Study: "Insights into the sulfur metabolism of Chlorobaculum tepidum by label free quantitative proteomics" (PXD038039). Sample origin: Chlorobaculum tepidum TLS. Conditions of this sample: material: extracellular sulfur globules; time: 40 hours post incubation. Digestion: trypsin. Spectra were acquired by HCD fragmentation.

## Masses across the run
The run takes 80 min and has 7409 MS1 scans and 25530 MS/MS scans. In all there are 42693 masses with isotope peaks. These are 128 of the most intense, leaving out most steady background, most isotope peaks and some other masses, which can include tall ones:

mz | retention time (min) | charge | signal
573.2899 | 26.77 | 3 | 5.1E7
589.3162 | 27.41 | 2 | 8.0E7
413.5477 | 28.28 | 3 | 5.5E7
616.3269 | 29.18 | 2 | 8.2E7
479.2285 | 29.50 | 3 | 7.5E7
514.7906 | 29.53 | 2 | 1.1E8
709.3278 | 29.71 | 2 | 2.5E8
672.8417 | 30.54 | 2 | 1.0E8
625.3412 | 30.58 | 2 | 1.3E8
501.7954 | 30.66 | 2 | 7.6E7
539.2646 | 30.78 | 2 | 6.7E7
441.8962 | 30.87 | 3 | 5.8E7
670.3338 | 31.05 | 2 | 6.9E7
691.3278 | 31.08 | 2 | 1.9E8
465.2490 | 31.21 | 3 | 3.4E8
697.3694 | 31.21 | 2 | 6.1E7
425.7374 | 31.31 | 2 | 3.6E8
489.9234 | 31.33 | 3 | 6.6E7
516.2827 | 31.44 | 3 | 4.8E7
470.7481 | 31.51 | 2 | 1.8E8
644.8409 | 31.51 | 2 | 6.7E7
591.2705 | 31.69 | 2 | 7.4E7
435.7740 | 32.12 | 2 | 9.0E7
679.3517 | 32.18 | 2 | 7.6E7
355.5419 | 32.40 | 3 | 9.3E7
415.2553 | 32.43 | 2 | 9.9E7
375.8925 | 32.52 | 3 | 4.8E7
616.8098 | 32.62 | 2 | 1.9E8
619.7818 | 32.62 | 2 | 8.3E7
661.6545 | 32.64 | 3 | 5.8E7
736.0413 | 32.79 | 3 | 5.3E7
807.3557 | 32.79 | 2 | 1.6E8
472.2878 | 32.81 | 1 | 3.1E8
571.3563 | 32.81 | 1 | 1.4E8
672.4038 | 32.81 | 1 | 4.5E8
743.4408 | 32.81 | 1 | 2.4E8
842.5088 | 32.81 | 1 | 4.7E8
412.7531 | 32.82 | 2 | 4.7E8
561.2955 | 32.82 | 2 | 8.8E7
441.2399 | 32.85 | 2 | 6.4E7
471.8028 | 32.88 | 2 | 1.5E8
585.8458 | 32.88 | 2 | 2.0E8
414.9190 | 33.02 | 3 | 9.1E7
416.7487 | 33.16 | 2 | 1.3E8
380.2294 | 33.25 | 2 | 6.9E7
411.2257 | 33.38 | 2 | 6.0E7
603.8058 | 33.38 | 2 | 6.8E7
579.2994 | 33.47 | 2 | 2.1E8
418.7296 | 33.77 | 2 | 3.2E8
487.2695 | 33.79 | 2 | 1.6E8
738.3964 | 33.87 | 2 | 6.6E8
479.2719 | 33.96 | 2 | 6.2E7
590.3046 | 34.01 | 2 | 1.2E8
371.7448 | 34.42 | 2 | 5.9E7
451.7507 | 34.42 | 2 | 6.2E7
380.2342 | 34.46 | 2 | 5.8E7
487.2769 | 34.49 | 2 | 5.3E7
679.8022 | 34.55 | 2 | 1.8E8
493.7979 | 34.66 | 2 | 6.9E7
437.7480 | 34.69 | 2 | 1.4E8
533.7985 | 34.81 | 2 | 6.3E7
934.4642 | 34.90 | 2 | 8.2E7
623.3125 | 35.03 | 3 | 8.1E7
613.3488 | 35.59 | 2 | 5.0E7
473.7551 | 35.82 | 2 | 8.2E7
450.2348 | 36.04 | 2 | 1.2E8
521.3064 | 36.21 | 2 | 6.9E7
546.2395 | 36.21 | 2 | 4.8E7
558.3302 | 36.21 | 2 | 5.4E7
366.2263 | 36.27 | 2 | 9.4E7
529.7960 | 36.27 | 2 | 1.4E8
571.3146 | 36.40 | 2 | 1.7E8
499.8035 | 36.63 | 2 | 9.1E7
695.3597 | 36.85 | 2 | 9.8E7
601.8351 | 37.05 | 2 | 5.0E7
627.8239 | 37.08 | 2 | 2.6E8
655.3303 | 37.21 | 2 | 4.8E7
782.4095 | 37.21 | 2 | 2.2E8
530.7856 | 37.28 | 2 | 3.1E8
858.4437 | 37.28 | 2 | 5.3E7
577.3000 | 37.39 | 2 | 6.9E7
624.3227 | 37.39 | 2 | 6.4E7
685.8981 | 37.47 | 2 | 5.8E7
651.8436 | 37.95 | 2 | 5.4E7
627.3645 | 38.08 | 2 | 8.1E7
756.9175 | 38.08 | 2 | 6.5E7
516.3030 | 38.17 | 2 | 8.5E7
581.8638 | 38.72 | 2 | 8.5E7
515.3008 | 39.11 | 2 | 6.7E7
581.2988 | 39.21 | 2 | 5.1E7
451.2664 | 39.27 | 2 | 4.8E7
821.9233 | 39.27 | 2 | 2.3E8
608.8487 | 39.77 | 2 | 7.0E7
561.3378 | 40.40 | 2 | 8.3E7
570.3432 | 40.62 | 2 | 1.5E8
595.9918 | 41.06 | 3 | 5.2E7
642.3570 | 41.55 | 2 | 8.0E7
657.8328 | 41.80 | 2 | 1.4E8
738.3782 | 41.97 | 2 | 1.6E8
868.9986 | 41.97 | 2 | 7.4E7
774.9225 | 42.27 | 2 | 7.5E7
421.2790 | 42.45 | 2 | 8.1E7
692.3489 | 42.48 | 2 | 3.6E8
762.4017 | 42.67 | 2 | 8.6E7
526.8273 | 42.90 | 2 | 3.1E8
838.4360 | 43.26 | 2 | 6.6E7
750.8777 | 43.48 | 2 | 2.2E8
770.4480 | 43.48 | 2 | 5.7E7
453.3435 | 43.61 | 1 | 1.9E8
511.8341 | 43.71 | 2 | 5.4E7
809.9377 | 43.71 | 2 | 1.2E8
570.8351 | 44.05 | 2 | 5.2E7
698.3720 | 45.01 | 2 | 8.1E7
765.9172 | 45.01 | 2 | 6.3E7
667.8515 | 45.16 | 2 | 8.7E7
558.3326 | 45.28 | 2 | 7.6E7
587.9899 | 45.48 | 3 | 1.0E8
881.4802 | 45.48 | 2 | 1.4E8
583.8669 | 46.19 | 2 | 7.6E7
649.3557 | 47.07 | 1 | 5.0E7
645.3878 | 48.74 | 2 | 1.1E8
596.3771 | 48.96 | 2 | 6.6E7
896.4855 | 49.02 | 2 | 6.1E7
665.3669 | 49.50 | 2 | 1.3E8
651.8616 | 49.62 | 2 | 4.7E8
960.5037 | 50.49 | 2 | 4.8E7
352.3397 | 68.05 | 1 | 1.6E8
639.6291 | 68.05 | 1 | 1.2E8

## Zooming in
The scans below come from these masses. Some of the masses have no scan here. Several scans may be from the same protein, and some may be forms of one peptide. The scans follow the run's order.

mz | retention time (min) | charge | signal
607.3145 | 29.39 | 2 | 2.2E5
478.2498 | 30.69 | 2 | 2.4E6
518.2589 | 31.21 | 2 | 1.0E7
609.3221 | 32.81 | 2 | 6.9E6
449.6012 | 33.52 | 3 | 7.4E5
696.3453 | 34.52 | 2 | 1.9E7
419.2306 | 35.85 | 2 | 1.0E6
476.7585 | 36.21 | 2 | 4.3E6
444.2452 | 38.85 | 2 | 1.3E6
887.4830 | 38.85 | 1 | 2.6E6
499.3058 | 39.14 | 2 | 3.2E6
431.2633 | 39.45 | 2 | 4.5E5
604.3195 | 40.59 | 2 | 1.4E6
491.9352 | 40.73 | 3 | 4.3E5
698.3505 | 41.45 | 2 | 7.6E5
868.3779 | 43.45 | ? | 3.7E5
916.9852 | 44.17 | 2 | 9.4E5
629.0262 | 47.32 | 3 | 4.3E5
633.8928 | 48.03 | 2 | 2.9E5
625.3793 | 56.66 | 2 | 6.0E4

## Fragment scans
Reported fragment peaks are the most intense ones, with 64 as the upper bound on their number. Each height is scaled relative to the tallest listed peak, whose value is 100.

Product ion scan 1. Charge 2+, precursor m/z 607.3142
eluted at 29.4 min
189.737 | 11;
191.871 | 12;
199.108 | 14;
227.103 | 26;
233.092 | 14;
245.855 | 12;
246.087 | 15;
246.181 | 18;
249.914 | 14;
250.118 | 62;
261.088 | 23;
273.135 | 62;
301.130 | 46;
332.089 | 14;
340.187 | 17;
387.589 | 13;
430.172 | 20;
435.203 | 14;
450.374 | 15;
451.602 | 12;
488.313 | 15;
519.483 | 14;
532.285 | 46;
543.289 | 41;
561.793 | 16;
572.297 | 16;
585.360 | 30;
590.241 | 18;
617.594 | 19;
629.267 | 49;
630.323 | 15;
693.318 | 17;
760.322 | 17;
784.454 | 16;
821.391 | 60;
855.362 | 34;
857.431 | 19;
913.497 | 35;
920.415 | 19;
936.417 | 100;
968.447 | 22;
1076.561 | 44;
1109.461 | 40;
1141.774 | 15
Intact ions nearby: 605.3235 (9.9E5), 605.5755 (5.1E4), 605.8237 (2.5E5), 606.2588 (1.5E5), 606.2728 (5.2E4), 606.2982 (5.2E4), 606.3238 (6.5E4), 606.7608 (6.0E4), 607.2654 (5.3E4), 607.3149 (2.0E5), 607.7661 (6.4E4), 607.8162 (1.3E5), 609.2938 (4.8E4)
Top hit: HYEAQPELVK - 99%
Fragment ions:
y2+: 246.181
a2+: 273.135
b2+: 301.130
int(PEL): 340.187
b3+: 430.172
y4+: 488.313
y5+: 585.360
b5+: 629.267
y7+: 784.454
b7+: 855.362
y8+: 913.497
b8+: 968.447
y9+: 1076.561

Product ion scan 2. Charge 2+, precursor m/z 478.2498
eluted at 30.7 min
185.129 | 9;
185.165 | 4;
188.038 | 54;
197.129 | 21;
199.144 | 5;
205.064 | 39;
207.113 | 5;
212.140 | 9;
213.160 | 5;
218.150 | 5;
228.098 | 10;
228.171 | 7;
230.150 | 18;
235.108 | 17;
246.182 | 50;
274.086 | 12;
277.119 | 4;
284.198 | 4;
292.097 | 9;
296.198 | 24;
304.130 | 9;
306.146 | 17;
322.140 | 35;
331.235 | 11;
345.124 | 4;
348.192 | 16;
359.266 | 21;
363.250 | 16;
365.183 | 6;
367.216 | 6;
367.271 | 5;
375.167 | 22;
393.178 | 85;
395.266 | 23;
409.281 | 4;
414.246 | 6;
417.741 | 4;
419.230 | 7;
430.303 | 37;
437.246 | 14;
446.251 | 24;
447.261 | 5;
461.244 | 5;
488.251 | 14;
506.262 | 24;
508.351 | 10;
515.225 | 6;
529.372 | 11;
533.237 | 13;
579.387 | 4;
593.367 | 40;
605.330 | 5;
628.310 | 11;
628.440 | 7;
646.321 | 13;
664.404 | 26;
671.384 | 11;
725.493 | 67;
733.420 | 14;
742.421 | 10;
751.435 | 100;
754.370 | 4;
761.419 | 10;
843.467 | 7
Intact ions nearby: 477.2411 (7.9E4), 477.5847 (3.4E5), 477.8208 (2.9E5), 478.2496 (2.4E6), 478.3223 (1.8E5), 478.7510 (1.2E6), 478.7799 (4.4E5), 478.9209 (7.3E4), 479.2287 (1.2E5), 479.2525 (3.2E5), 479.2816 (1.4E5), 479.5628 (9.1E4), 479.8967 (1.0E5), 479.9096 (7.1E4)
Top hit: GM[+15.9949]SAYAIVK - 99%
Fragment ions:
b2+: 205.064
b3-CH4SO+: 228.098
y2-H2O+: 228.171
y2+: 246.182
b3-H2O+: 274.086
int(AIV): 284.198
b3+: 292.097
int(SAY-H2O): 304.130
int(AYA): 306.146
int(SAY): 322.140
b4-H2O+: 345.124
int(YAI): 348.192
y3+: 359.266
y7-H2O++: 367.216
int(SAYA): 393.178
int(AYAI): 419.230
y4+: 430.303
precursor-CH4SO++: 446.251
int(YAIV): 447.261
b6-CH4SO+: 533.237
y5+: 593.367
b7-CH4SO+: 646.321
y6+: 664.404
y7-H2O+: 733.420
y7+: 751.435
Apparently also in the isolation window: TKPVVVLAK (2+, m/z 477.82): y2+ 218.150, b2+ 230.150, y3+ 331.235, y5+ 529.372, y6+ 628.440, y7+ 725.493

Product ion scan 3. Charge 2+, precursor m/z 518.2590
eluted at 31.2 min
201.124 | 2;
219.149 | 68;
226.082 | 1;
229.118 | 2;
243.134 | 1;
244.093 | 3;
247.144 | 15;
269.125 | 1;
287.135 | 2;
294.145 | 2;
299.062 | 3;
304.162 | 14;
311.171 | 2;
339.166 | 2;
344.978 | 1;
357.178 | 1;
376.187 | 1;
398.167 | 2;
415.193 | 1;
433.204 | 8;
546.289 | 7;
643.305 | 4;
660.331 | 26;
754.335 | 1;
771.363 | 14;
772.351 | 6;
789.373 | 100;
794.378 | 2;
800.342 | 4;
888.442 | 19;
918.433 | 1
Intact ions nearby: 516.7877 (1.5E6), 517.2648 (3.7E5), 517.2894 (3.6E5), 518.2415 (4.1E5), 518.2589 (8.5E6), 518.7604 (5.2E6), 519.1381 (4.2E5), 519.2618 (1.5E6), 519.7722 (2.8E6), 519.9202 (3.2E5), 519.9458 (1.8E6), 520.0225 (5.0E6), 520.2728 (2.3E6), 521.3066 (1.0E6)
Top hit: FVENLEER - 99%
Fragment ions:
int(VE-CO): 201.124
a2+: 219.149
int(EN-H2O): 226.082
int(VE): 229.118
int(LE): 243.134
int(EN): 244.093
b2+: 247.144
y2-NH3+: 287.135
y2+: 304.162
int(ENL-H2O): 339.166
int(ENL): 357.178
b3+: 376.187
y3-H2O+: 415.193
y3+: 433.204
y4+: 546.289
y5-NH3+: 643.305
y5+: 660.331
y6-H2O+: 771.363
y6-NH3+: 772.351
y6+: 789.373
y7+: 888.442

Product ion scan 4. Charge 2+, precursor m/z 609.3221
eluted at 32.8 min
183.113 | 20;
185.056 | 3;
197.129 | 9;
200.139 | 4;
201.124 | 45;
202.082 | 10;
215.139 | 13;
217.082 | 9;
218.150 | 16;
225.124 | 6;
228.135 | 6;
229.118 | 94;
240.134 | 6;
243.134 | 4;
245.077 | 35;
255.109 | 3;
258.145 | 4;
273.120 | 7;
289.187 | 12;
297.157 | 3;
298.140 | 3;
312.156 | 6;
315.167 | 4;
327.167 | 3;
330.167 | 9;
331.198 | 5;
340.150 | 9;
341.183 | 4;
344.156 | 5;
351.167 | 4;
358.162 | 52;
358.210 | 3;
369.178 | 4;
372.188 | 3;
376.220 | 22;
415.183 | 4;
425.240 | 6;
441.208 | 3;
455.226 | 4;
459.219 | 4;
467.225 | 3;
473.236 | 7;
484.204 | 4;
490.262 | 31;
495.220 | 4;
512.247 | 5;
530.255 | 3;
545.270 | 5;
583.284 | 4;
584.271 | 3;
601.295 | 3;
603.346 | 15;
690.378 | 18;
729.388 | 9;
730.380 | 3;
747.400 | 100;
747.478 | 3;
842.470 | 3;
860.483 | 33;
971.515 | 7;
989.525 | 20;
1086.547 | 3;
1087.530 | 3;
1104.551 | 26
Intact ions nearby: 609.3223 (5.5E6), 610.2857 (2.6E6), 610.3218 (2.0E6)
Top hit: IDELGSINSAAK - 99%
Fragment ions:
y2-H2O+: 200.139
a2+: 201.124
int(NS): 202.082
int(EL-CO): 215.139
int(DE-CO): 217.082
y2+: 218.150
int(EL-H2O): 225.124
int(IN): 228.135
b2+: 229.118
int(LGS-H2O): 240.134
int(EL): 243.134
int(DE): 245.077
int(NSA-H2O): 255.109
int(LGS): 258.145
int(NSA): 273.120
y3+: 289.187
int(SIN-H2O): 297.157
int(SIN): 315.167
a3+: 330.167
b3-H2O+: 340.150
int(NSAA): 344.156
b3+: 358.162
y4-H2O+: 358.210
int(GSIN): 372.188
y4+: 376.220
int(DELG): 415.183
y5-NH3+: 473.236
y5+: 490.262
y6+: 603.346
y7+: 690.378
y8-H2O+: 729.388
y8-NH3+: 730.380
y8+: 747.400
y9-H2O+: 842.470
y9+: 860.483
y10-H2O+: 971.515
y10+: 989.525
y11-H2O+: 1086.547
y11-NH3+: 1087.530
y11+: 1104.551

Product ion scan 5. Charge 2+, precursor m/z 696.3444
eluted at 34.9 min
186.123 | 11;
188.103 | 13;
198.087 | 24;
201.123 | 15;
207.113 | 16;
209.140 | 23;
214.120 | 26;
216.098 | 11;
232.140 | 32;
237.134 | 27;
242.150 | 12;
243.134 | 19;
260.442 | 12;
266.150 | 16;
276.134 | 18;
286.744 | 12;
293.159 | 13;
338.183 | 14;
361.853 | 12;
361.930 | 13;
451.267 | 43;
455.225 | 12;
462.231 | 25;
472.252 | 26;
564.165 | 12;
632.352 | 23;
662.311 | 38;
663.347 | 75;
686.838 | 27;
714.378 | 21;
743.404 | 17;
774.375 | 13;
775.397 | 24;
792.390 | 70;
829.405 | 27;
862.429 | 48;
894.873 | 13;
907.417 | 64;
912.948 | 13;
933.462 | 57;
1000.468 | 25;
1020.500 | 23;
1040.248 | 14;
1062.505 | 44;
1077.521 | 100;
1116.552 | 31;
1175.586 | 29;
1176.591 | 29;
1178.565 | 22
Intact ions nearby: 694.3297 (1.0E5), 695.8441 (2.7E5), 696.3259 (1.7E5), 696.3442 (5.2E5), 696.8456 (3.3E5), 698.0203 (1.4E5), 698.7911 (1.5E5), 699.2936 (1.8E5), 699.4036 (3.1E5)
Top hit: AAATGLDEPDIYR - 99%
Fragment ions:
a3+: 186.123
b3+: 214.120
y2+: 338.183
y3+: 451.267
y5+: 663.347
y6-H2O+: 774.375
y6+: 792.390
y7+: 907.417
y8+: 1020.500
y9+: 1077.521
y10+: 1178.565
Apparently also in the isolation window: QSLEASLAETEGR (2+, m/z 695.84): b2+ 216.098, y2+ 232.140, y4+ 462.231, y6+ 662.311, y7+ 775.397, y8+ 862.429, y9+ 933.462, y10+ 1062.505, y11+ 1175.586

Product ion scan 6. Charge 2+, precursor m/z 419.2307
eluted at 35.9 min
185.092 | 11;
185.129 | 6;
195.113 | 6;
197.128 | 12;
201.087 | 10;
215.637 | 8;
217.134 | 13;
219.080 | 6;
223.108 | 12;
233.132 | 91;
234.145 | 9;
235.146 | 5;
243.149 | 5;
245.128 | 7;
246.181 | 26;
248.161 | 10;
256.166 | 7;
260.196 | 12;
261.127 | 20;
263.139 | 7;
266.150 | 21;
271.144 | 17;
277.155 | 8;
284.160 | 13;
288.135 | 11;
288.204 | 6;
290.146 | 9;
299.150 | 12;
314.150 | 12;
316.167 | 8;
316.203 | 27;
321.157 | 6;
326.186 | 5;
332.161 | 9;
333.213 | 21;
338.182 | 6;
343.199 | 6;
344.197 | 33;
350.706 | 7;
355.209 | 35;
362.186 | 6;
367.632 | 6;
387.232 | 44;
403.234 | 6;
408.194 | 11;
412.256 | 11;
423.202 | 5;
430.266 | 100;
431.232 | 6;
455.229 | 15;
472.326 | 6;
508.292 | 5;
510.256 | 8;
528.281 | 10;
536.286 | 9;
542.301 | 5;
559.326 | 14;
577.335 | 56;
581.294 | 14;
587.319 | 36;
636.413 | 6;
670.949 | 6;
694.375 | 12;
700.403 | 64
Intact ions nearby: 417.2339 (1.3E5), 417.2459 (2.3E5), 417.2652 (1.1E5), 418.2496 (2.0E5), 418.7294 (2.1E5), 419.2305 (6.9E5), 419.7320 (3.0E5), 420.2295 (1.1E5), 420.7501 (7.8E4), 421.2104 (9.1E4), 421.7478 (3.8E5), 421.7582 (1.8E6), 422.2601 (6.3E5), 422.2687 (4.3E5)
Top hit: M[+15.9949]IFPSVK - 90%
Fragment ions:
b2-CH4SO+: 197.128
y4++: 215.637
a2+: 233.132
y2+: 246.181
b2+: 261.127
int(PSV-H2O): 266.150
int(PSV): 284.160
int(FPS-H2O): 314.150
int(FPS): 332.161
y3+: 333.213
b3-CH4SO+: 344.197
precursor-CH4SO++: 387.232
b3+: 408.194
y4-H2O+: 412.256
y4+: 430.266
int(FPSV): 431.232
b5-CH4SO+: 528.281
y5-H2O+: 559.326
y5+: 577.335

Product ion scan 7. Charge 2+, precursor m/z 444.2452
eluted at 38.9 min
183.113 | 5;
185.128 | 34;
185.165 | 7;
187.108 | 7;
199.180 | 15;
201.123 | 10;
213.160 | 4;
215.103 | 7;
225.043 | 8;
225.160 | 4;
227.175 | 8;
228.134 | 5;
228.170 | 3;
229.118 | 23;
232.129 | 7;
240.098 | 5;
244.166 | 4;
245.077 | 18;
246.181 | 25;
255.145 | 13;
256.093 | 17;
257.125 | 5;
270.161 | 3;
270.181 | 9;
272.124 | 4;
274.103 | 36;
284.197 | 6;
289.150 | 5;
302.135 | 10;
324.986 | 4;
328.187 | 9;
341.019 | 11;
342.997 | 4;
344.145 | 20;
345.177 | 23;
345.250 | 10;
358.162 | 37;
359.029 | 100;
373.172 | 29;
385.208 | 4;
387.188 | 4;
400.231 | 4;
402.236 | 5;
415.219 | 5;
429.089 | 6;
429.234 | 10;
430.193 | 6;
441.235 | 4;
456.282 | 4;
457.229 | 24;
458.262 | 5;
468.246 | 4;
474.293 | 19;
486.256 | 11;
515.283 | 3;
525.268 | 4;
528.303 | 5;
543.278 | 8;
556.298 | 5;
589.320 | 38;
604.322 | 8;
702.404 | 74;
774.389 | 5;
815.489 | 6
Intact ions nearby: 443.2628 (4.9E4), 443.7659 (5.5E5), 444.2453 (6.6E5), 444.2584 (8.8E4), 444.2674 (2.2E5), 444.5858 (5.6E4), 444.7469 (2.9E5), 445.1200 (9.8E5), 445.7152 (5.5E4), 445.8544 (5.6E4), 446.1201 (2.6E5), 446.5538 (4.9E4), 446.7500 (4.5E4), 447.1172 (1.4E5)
Top hit: ASDVIIGVN - 99%
Fragment ions:
y2-NH3+: 215.103
y2+: 232.129
b3-H2O+: 256.093
y3-NH3+: 272.124
b3+: 274.103
y3+: 289.150
a4+: 345.177
b4+: 373.172
y4-NH3+: 385.208
y4+: 402.236
a5+: 458.262
b5-H2O+: 468.246
b5+: 486.256

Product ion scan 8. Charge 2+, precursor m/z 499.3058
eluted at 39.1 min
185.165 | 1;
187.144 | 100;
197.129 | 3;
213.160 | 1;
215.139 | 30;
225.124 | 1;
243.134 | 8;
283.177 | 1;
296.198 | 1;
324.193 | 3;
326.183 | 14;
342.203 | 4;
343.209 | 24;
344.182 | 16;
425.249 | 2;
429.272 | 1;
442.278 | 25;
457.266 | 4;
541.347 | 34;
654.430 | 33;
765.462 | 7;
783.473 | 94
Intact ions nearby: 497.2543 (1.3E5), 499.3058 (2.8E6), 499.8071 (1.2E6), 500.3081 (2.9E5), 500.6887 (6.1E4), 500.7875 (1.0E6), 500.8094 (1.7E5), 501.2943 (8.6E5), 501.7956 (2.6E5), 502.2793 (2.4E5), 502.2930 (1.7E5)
Top hit: TIELVVPAR - 99%
Fragment ions:
int(LV-CO): 185.165
a2+: 187.144
b2-H2O+: 197.129
int(LV): 213.160
b2+: 215.139
int(IE-H2O): 225.124
int(IE): 243.134
int(VVP): 296.198
int(ELV-H2O): 324.193
y3-NH3+: 326.183
int(ELV): 342.203
y3+: 343.209
b3+: 344.182
y4-NH3+: 425.249
a4+: 429.272
y4+: 442.278
b4+: 457.266
y5+: 541.347
y6+: 654.430
y7-H2O+: 765.462
y7+: 783.473

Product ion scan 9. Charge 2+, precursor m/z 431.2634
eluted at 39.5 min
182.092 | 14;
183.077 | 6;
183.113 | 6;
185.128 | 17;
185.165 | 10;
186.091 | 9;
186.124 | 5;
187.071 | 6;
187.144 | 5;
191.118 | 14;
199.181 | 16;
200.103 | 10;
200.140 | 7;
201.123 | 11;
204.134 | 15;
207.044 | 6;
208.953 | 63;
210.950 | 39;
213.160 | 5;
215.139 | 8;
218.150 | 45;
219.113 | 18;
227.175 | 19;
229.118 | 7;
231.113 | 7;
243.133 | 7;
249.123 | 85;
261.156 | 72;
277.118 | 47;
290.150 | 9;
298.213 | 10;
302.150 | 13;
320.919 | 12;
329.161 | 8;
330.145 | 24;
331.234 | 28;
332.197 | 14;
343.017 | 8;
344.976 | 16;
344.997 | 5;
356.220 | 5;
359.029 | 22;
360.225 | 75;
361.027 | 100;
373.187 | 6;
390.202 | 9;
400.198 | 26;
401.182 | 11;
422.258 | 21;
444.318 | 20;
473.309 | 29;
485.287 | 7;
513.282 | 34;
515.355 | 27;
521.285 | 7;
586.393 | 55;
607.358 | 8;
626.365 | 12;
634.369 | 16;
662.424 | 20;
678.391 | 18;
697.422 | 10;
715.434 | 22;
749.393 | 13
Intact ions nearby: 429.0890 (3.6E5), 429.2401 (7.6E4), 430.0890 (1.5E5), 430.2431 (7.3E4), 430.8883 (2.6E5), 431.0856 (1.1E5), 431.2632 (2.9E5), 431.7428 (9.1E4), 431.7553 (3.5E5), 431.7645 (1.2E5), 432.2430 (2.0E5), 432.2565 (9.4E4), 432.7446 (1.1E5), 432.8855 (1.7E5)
Top hit: QAFALLAK - 99%
Fragment ions:
b2-H2O+: 182.092
b2-NH3+: 183.077
b2+: 200.103
y2-H2O+: 200.140
y2-NH3+: 201.123
y2+: 218.150
int(AFA): 290.150
int(ALL): 298.213
b3-H2O+: 329.161
b3-NH3+: 330.145
y3+: 331.234
int(FAL): 332.197
b4-H2O+: 400.198
b4-NH3+: 401.182
precursor-H2O++: 422.258
y4+: 444.318
b5-H2O+: 513.282
y5+: 515.355
b6-H2O+: 626.365
y6+: 662.424
Apparently also in the isolation window: FELIVGGK (2+, m/z 431.76): y2+ 204.134, y3+ 261.156, b2+ 277.118, y4+ 360.225, b3+ 390.202, y5+ 473.309, y6+ 586.393, y7+ 715.434

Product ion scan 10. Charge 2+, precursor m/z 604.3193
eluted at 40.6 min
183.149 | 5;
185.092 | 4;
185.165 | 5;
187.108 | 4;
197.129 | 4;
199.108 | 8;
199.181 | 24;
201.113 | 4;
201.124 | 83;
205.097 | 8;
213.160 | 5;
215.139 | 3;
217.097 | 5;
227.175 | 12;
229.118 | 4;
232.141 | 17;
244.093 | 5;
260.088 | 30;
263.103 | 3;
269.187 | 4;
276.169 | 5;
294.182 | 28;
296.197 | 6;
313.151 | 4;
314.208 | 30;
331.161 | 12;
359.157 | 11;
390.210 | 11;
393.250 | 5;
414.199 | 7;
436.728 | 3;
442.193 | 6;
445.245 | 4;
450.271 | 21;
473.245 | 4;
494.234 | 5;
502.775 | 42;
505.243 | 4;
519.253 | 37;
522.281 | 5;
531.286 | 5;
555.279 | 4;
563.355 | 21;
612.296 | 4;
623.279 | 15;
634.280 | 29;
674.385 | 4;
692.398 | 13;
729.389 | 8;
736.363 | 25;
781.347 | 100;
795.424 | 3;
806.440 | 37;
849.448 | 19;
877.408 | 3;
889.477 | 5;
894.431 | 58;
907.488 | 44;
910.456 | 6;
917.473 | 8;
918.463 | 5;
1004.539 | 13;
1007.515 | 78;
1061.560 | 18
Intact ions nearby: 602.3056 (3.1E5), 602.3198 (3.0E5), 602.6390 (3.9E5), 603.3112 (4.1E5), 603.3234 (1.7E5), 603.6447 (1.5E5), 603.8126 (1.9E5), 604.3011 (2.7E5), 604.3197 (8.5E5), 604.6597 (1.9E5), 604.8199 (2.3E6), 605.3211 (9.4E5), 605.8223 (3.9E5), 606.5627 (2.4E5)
Top hit: TVLLFDENTR - 99%
Fragment ions:
int(VL-CO): 185.165
int(LL-CO): 199.181
b2+: 201.124
int(VL): 213.160
int(LL): 227.175
int(EN): 244.093
int(FD): 263.103
y2+: 276.169
b3-H2O+: 296.197
b3+: 314.208
y3+: 390.210
y4+: 519.253
y5+: 634.280
y6+: 781.347
y7-NH3+: 877.408
y7+: 894.431
y8+: 1007.515

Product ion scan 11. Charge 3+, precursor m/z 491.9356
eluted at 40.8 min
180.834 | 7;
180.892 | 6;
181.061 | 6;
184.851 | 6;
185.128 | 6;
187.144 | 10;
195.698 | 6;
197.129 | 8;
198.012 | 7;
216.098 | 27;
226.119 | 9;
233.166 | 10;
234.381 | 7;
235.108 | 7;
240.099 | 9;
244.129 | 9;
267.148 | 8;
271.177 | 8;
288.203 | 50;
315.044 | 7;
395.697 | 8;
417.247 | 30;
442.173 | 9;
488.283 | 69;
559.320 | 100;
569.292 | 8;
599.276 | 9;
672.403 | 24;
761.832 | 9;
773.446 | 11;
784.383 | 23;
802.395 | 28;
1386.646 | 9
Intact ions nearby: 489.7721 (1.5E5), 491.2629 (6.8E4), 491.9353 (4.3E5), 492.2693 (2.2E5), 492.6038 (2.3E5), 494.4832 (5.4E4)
Top hit: SQDKLETLAAELR - 99%
Fragment ions:
int(LA): 185.128
b2+: 216.098
int(DK): 244.129
y2-NH3+: 271.177
y2+: 288.203
y3+: 417.247
y4+: 488.283
y5+: 559.320
y6+: 672.403
y7+: 773.446
b7-H2O+: 784.383
b7+: 802.395

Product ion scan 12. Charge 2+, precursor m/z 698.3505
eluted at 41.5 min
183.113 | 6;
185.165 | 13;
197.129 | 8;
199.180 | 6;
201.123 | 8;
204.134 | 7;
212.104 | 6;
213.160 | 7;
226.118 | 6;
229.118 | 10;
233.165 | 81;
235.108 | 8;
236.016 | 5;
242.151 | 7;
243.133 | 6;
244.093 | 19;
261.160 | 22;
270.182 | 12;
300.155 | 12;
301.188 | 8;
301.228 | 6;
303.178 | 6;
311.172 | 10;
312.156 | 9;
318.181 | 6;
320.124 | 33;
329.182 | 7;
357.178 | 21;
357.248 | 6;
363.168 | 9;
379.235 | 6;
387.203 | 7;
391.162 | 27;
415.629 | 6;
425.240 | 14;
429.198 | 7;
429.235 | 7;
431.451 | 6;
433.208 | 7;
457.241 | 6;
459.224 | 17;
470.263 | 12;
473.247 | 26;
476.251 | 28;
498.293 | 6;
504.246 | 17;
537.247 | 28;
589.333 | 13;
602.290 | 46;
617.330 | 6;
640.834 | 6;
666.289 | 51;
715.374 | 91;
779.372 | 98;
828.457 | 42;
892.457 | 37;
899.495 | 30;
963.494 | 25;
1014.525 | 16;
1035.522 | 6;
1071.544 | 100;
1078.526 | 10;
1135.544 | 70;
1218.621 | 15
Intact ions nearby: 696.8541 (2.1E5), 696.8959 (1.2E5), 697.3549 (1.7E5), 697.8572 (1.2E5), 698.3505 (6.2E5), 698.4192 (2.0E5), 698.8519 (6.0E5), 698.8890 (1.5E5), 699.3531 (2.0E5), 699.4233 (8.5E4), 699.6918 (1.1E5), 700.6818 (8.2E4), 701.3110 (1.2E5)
Top hit: LFGDAIIESM[+15.9949]QR - 99%
Fragment ions:
a2+: 233.165
int(GDA): 244.093
b2+: 261.160
int(DAI): 300.155
y2+: 303.178
b3+: 318.181
int(FGD): 320.124
int(GDAI): 357.178
int(FGDA): 391.162
b4+: 433.208
y8-H2O++: 473.247
a5+: 476.251
b5+: 504.246
y4+: 537.247
a6+: 589.333
y5-CH4SO+: 602.290
b6+: 617.330
y5+: 666.289
y6-CH4SO+: 715.374
y6+: 779.372
y7-CH4SO+: 828.457
y7+: 892.457
y8-CH4SO+: 899.495
y8+: 963.494
y9-CH4SO+: 1014.525
y10-CH4SO+: 1071.544
y9+: 1078.526
y10+: 1135.544
y11-CH4SO+: 1218.621

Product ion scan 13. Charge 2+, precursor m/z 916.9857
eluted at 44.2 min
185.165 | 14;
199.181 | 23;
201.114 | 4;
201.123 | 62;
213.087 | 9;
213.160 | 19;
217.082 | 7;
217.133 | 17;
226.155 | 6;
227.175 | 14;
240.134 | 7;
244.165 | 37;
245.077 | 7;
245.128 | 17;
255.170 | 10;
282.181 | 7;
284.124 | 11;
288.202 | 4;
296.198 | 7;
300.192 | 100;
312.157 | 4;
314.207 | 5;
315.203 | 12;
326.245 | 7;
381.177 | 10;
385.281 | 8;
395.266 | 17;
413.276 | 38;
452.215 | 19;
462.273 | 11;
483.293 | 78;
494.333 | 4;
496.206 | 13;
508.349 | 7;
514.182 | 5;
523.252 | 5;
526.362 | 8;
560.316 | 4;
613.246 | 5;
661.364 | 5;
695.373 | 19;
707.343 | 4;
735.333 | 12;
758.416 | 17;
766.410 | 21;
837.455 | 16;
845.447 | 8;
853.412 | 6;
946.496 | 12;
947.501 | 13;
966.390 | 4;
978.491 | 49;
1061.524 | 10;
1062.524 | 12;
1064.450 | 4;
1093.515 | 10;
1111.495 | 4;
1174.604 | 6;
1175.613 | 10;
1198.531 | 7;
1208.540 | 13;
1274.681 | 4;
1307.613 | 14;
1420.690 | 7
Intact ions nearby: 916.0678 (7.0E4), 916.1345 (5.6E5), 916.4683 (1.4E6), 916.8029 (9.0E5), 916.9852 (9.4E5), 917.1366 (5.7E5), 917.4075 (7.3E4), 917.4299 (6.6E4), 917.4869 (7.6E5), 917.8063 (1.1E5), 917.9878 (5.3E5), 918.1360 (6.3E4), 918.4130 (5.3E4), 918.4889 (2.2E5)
Top hit: SLVLIVDDPDAPDPAAPK - 99%
Fragment ions:
int(LV-CO): 185.165
b2+: 201.123
int(DP): 213.087
int(LV): 213.160
y2-H2O+: 226.155
int(PAA): 240.134
y2+: 244.165
b3-H2O+: 282.181
int(PDA): 284.124
b3+: 300.192
y3+: 315.203
int(LVL): 326.245
int(PDAP): 381.177
a4+: 385.281
b4-H2O+: 395.266
b4+: 413.276
int(PDPAA): 452.215
y5+: 483.293
int(PDAPD): 496.206
b5-H2O+: 508.349
b5+: 526.362
y7+: 695.373
y8+: 766.410
y10+: 978.491
y11+: 1093.515
y12+: 1208.540
y13+: 1307.613
y14+: 1420.690
Apparently also in the isolation window: LLDESQSGKWDTIVLDTSPTGNTLR (3+, m/z 916.13): b2+ 227.175, y2+ 288.202, y5+ 560.316, y6+ 661.364, y7+ 758.416, y8+ 845.447, y9+ 946.496, y10+ 1061.524, y11+ 1174.604

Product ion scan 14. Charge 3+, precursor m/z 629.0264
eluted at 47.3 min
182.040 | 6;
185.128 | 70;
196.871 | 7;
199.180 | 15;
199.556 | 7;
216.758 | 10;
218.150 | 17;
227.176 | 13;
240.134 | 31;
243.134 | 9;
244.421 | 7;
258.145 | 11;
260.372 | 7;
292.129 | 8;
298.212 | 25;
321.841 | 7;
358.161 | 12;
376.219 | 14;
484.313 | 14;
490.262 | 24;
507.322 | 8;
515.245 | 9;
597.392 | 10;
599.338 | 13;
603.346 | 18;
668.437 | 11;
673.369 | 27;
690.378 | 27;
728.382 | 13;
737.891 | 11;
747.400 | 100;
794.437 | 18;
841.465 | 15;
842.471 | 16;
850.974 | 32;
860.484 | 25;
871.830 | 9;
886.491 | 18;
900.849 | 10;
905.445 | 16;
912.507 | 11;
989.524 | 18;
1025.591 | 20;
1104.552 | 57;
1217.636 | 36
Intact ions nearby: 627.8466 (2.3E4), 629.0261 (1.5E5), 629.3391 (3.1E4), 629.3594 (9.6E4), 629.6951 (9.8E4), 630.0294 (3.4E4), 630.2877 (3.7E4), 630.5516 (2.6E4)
Against scan 4, this peptide measures about 667.43 Da heavier. The peaks in common include scan 4's y4+, y5+, y6+, y7+, y8+, y9+, y10+ and y11+. Moved by the same mass: scan 4's b3+ to 1025.591 (b9+ here).
Top hit: IALLEKIDELGSINSAAK - 99%
Fragment ions:
b2+: 185.128
int(LL-CO): 199.180
y2+: 218.150
int(LL): 227.176
int(EK-H2O): 240.134
int(LE): 243.134
int(EK): 258.145
b3+: 298.212
int(IDE): 358.161
y4+: 376.219
int(LLEK): 484.313
y5+: 490.262
y6+: 603.346
b6+: 668.437
y13++: 673.369
y7+: 690.378
y14++: 737.891
y8+: 747.400
y15++: 794.437
y9-H2O+: 842.471
y16++: 850.974
y9+: 860.484
y17++: 886.491
y10+: 989.524
b9+: 1025.591
y11+: 1104.552
y12+: 1217.636

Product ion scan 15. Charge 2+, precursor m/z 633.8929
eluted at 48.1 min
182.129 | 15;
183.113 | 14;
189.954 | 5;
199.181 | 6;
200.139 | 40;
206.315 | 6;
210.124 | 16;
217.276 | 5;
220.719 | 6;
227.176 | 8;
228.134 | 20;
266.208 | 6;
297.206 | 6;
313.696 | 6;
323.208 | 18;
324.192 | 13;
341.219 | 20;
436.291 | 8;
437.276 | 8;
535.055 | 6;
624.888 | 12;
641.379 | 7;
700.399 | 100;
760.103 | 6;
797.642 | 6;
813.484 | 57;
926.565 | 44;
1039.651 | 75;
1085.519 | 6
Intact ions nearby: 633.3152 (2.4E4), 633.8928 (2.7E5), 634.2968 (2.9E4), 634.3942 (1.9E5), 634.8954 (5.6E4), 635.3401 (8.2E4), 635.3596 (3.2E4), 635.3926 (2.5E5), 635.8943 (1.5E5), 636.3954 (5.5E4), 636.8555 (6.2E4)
Top hit: QVLILPTVLDR - 90%
Fragment ions:
int(LI-CO): 199.181
a2+: 200.139
b2-H2O+: 210.124
int(LI): 227.176
b2+: 228.134
b3-H2O+: 323.208
b3-NH3+: 324.192
b3+: 341.219
b4-H2O+: 436.291
b4-NH3+: 437.276
precursor-H2O++: 624.888
y6+: 700.399
y7+: 813.484
y8+: 926.565
y9+: 1039.651

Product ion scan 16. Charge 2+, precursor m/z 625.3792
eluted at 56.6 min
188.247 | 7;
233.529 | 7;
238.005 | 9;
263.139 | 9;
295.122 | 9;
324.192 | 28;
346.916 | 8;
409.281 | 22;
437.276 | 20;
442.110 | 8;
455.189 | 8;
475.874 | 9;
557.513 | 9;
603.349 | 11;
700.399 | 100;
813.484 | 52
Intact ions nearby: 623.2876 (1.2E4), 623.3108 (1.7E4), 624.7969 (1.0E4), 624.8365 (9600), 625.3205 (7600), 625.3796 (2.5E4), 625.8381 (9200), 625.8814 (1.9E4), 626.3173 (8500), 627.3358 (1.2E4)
Against scan 15, the neutral mass is about 17.03 Da lighter. Shared peaks include scan 15's y6+ and y7+. Shifted by that mass: that scan's b3+ to 324.192.
Top hit: [-17.0265]-QVLILPTVLDR - 90%
Fragment ions:
b3+: 324.192
a4+: 409.281
b4+: 437.276
y5+: 603.349
y6+: 700.399
y7+: 813.484

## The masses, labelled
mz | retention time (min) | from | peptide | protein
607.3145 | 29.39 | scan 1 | HYEAQPELVK | trpS
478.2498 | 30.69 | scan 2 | GM[+15.9949]SAYAIVK | modE
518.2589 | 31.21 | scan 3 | FVENLEER | modE
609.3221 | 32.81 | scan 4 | IDELGSINSAAK | modE
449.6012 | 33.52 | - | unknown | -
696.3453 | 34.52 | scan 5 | AAATGLDEPDIYR | TPR domain protein (Q8KC01)
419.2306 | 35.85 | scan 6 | M[+15.9949]IFPSVK | tyrS
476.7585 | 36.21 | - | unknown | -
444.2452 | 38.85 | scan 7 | ASDVIIGVN | modE
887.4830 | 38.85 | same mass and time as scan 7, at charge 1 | ASDVIIGVN | modE
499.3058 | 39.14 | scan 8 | TIELVVPAR | aroB
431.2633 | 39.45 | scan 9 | QAFALLAK | TPR domain protein (Q8KC01)
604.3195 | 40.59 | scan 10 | TVLLFDENTR | aroB
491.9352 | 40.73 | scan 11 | SQDKLETLAAELR | Oxidoreductase, short-chain dehydrogenase/reductase family (Q8KG22)
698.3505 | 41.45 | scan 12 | LFGDAIIESM[+15.9949]QR | aroB
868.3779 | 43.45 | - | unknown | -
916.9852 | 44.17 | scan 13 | SLVLIVDDPDAPDPAAPK | YbhB/YbcL family Raf kinase inhibitor-like protein (Q8KET2)
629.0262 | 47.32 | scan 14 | IALLEKIDELGSINSAAK | modE
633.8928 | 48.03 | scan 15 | QVLILPTVLDR | Oxidoreductase, short-chain dehydrogenase/reductase family (Q8KG22)
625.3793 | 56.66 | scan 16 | [-17.0265]-QVLILPTVLDR | Oxidoreductase, short-chain dehydrogenase/reductase family (Q8KG22)

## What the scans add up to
- Scans 2, 3, 4, 7 and 14: 5 peptides of Molybdenum transport protein ModE (modE, Q8KC82). These scans cover residues 29-46, 106-113, 180-188 and 261-269 of its 269 residues.
- Scans 5 and 9: 2 peptides of TPR domain protein (CT1629, Q8KC01). These scans cover residues 351-358 and 503-515 of its 551 residues.
- Scans 8, 10 and 12: 3 peptides of 3-dehydroquinate synthase (aroB, Q8KCK9). These scans cover residues 31-40, 42-53 and 58-66 of its 368 residues.
- Scans 11, 15 and 16: 2 peptides of Oxidoreductase, short-chain dehydrogenase/reductase family (CT0148, Q8KG22). These scans cover residues 35-47 and 223-233 of its 265 residues.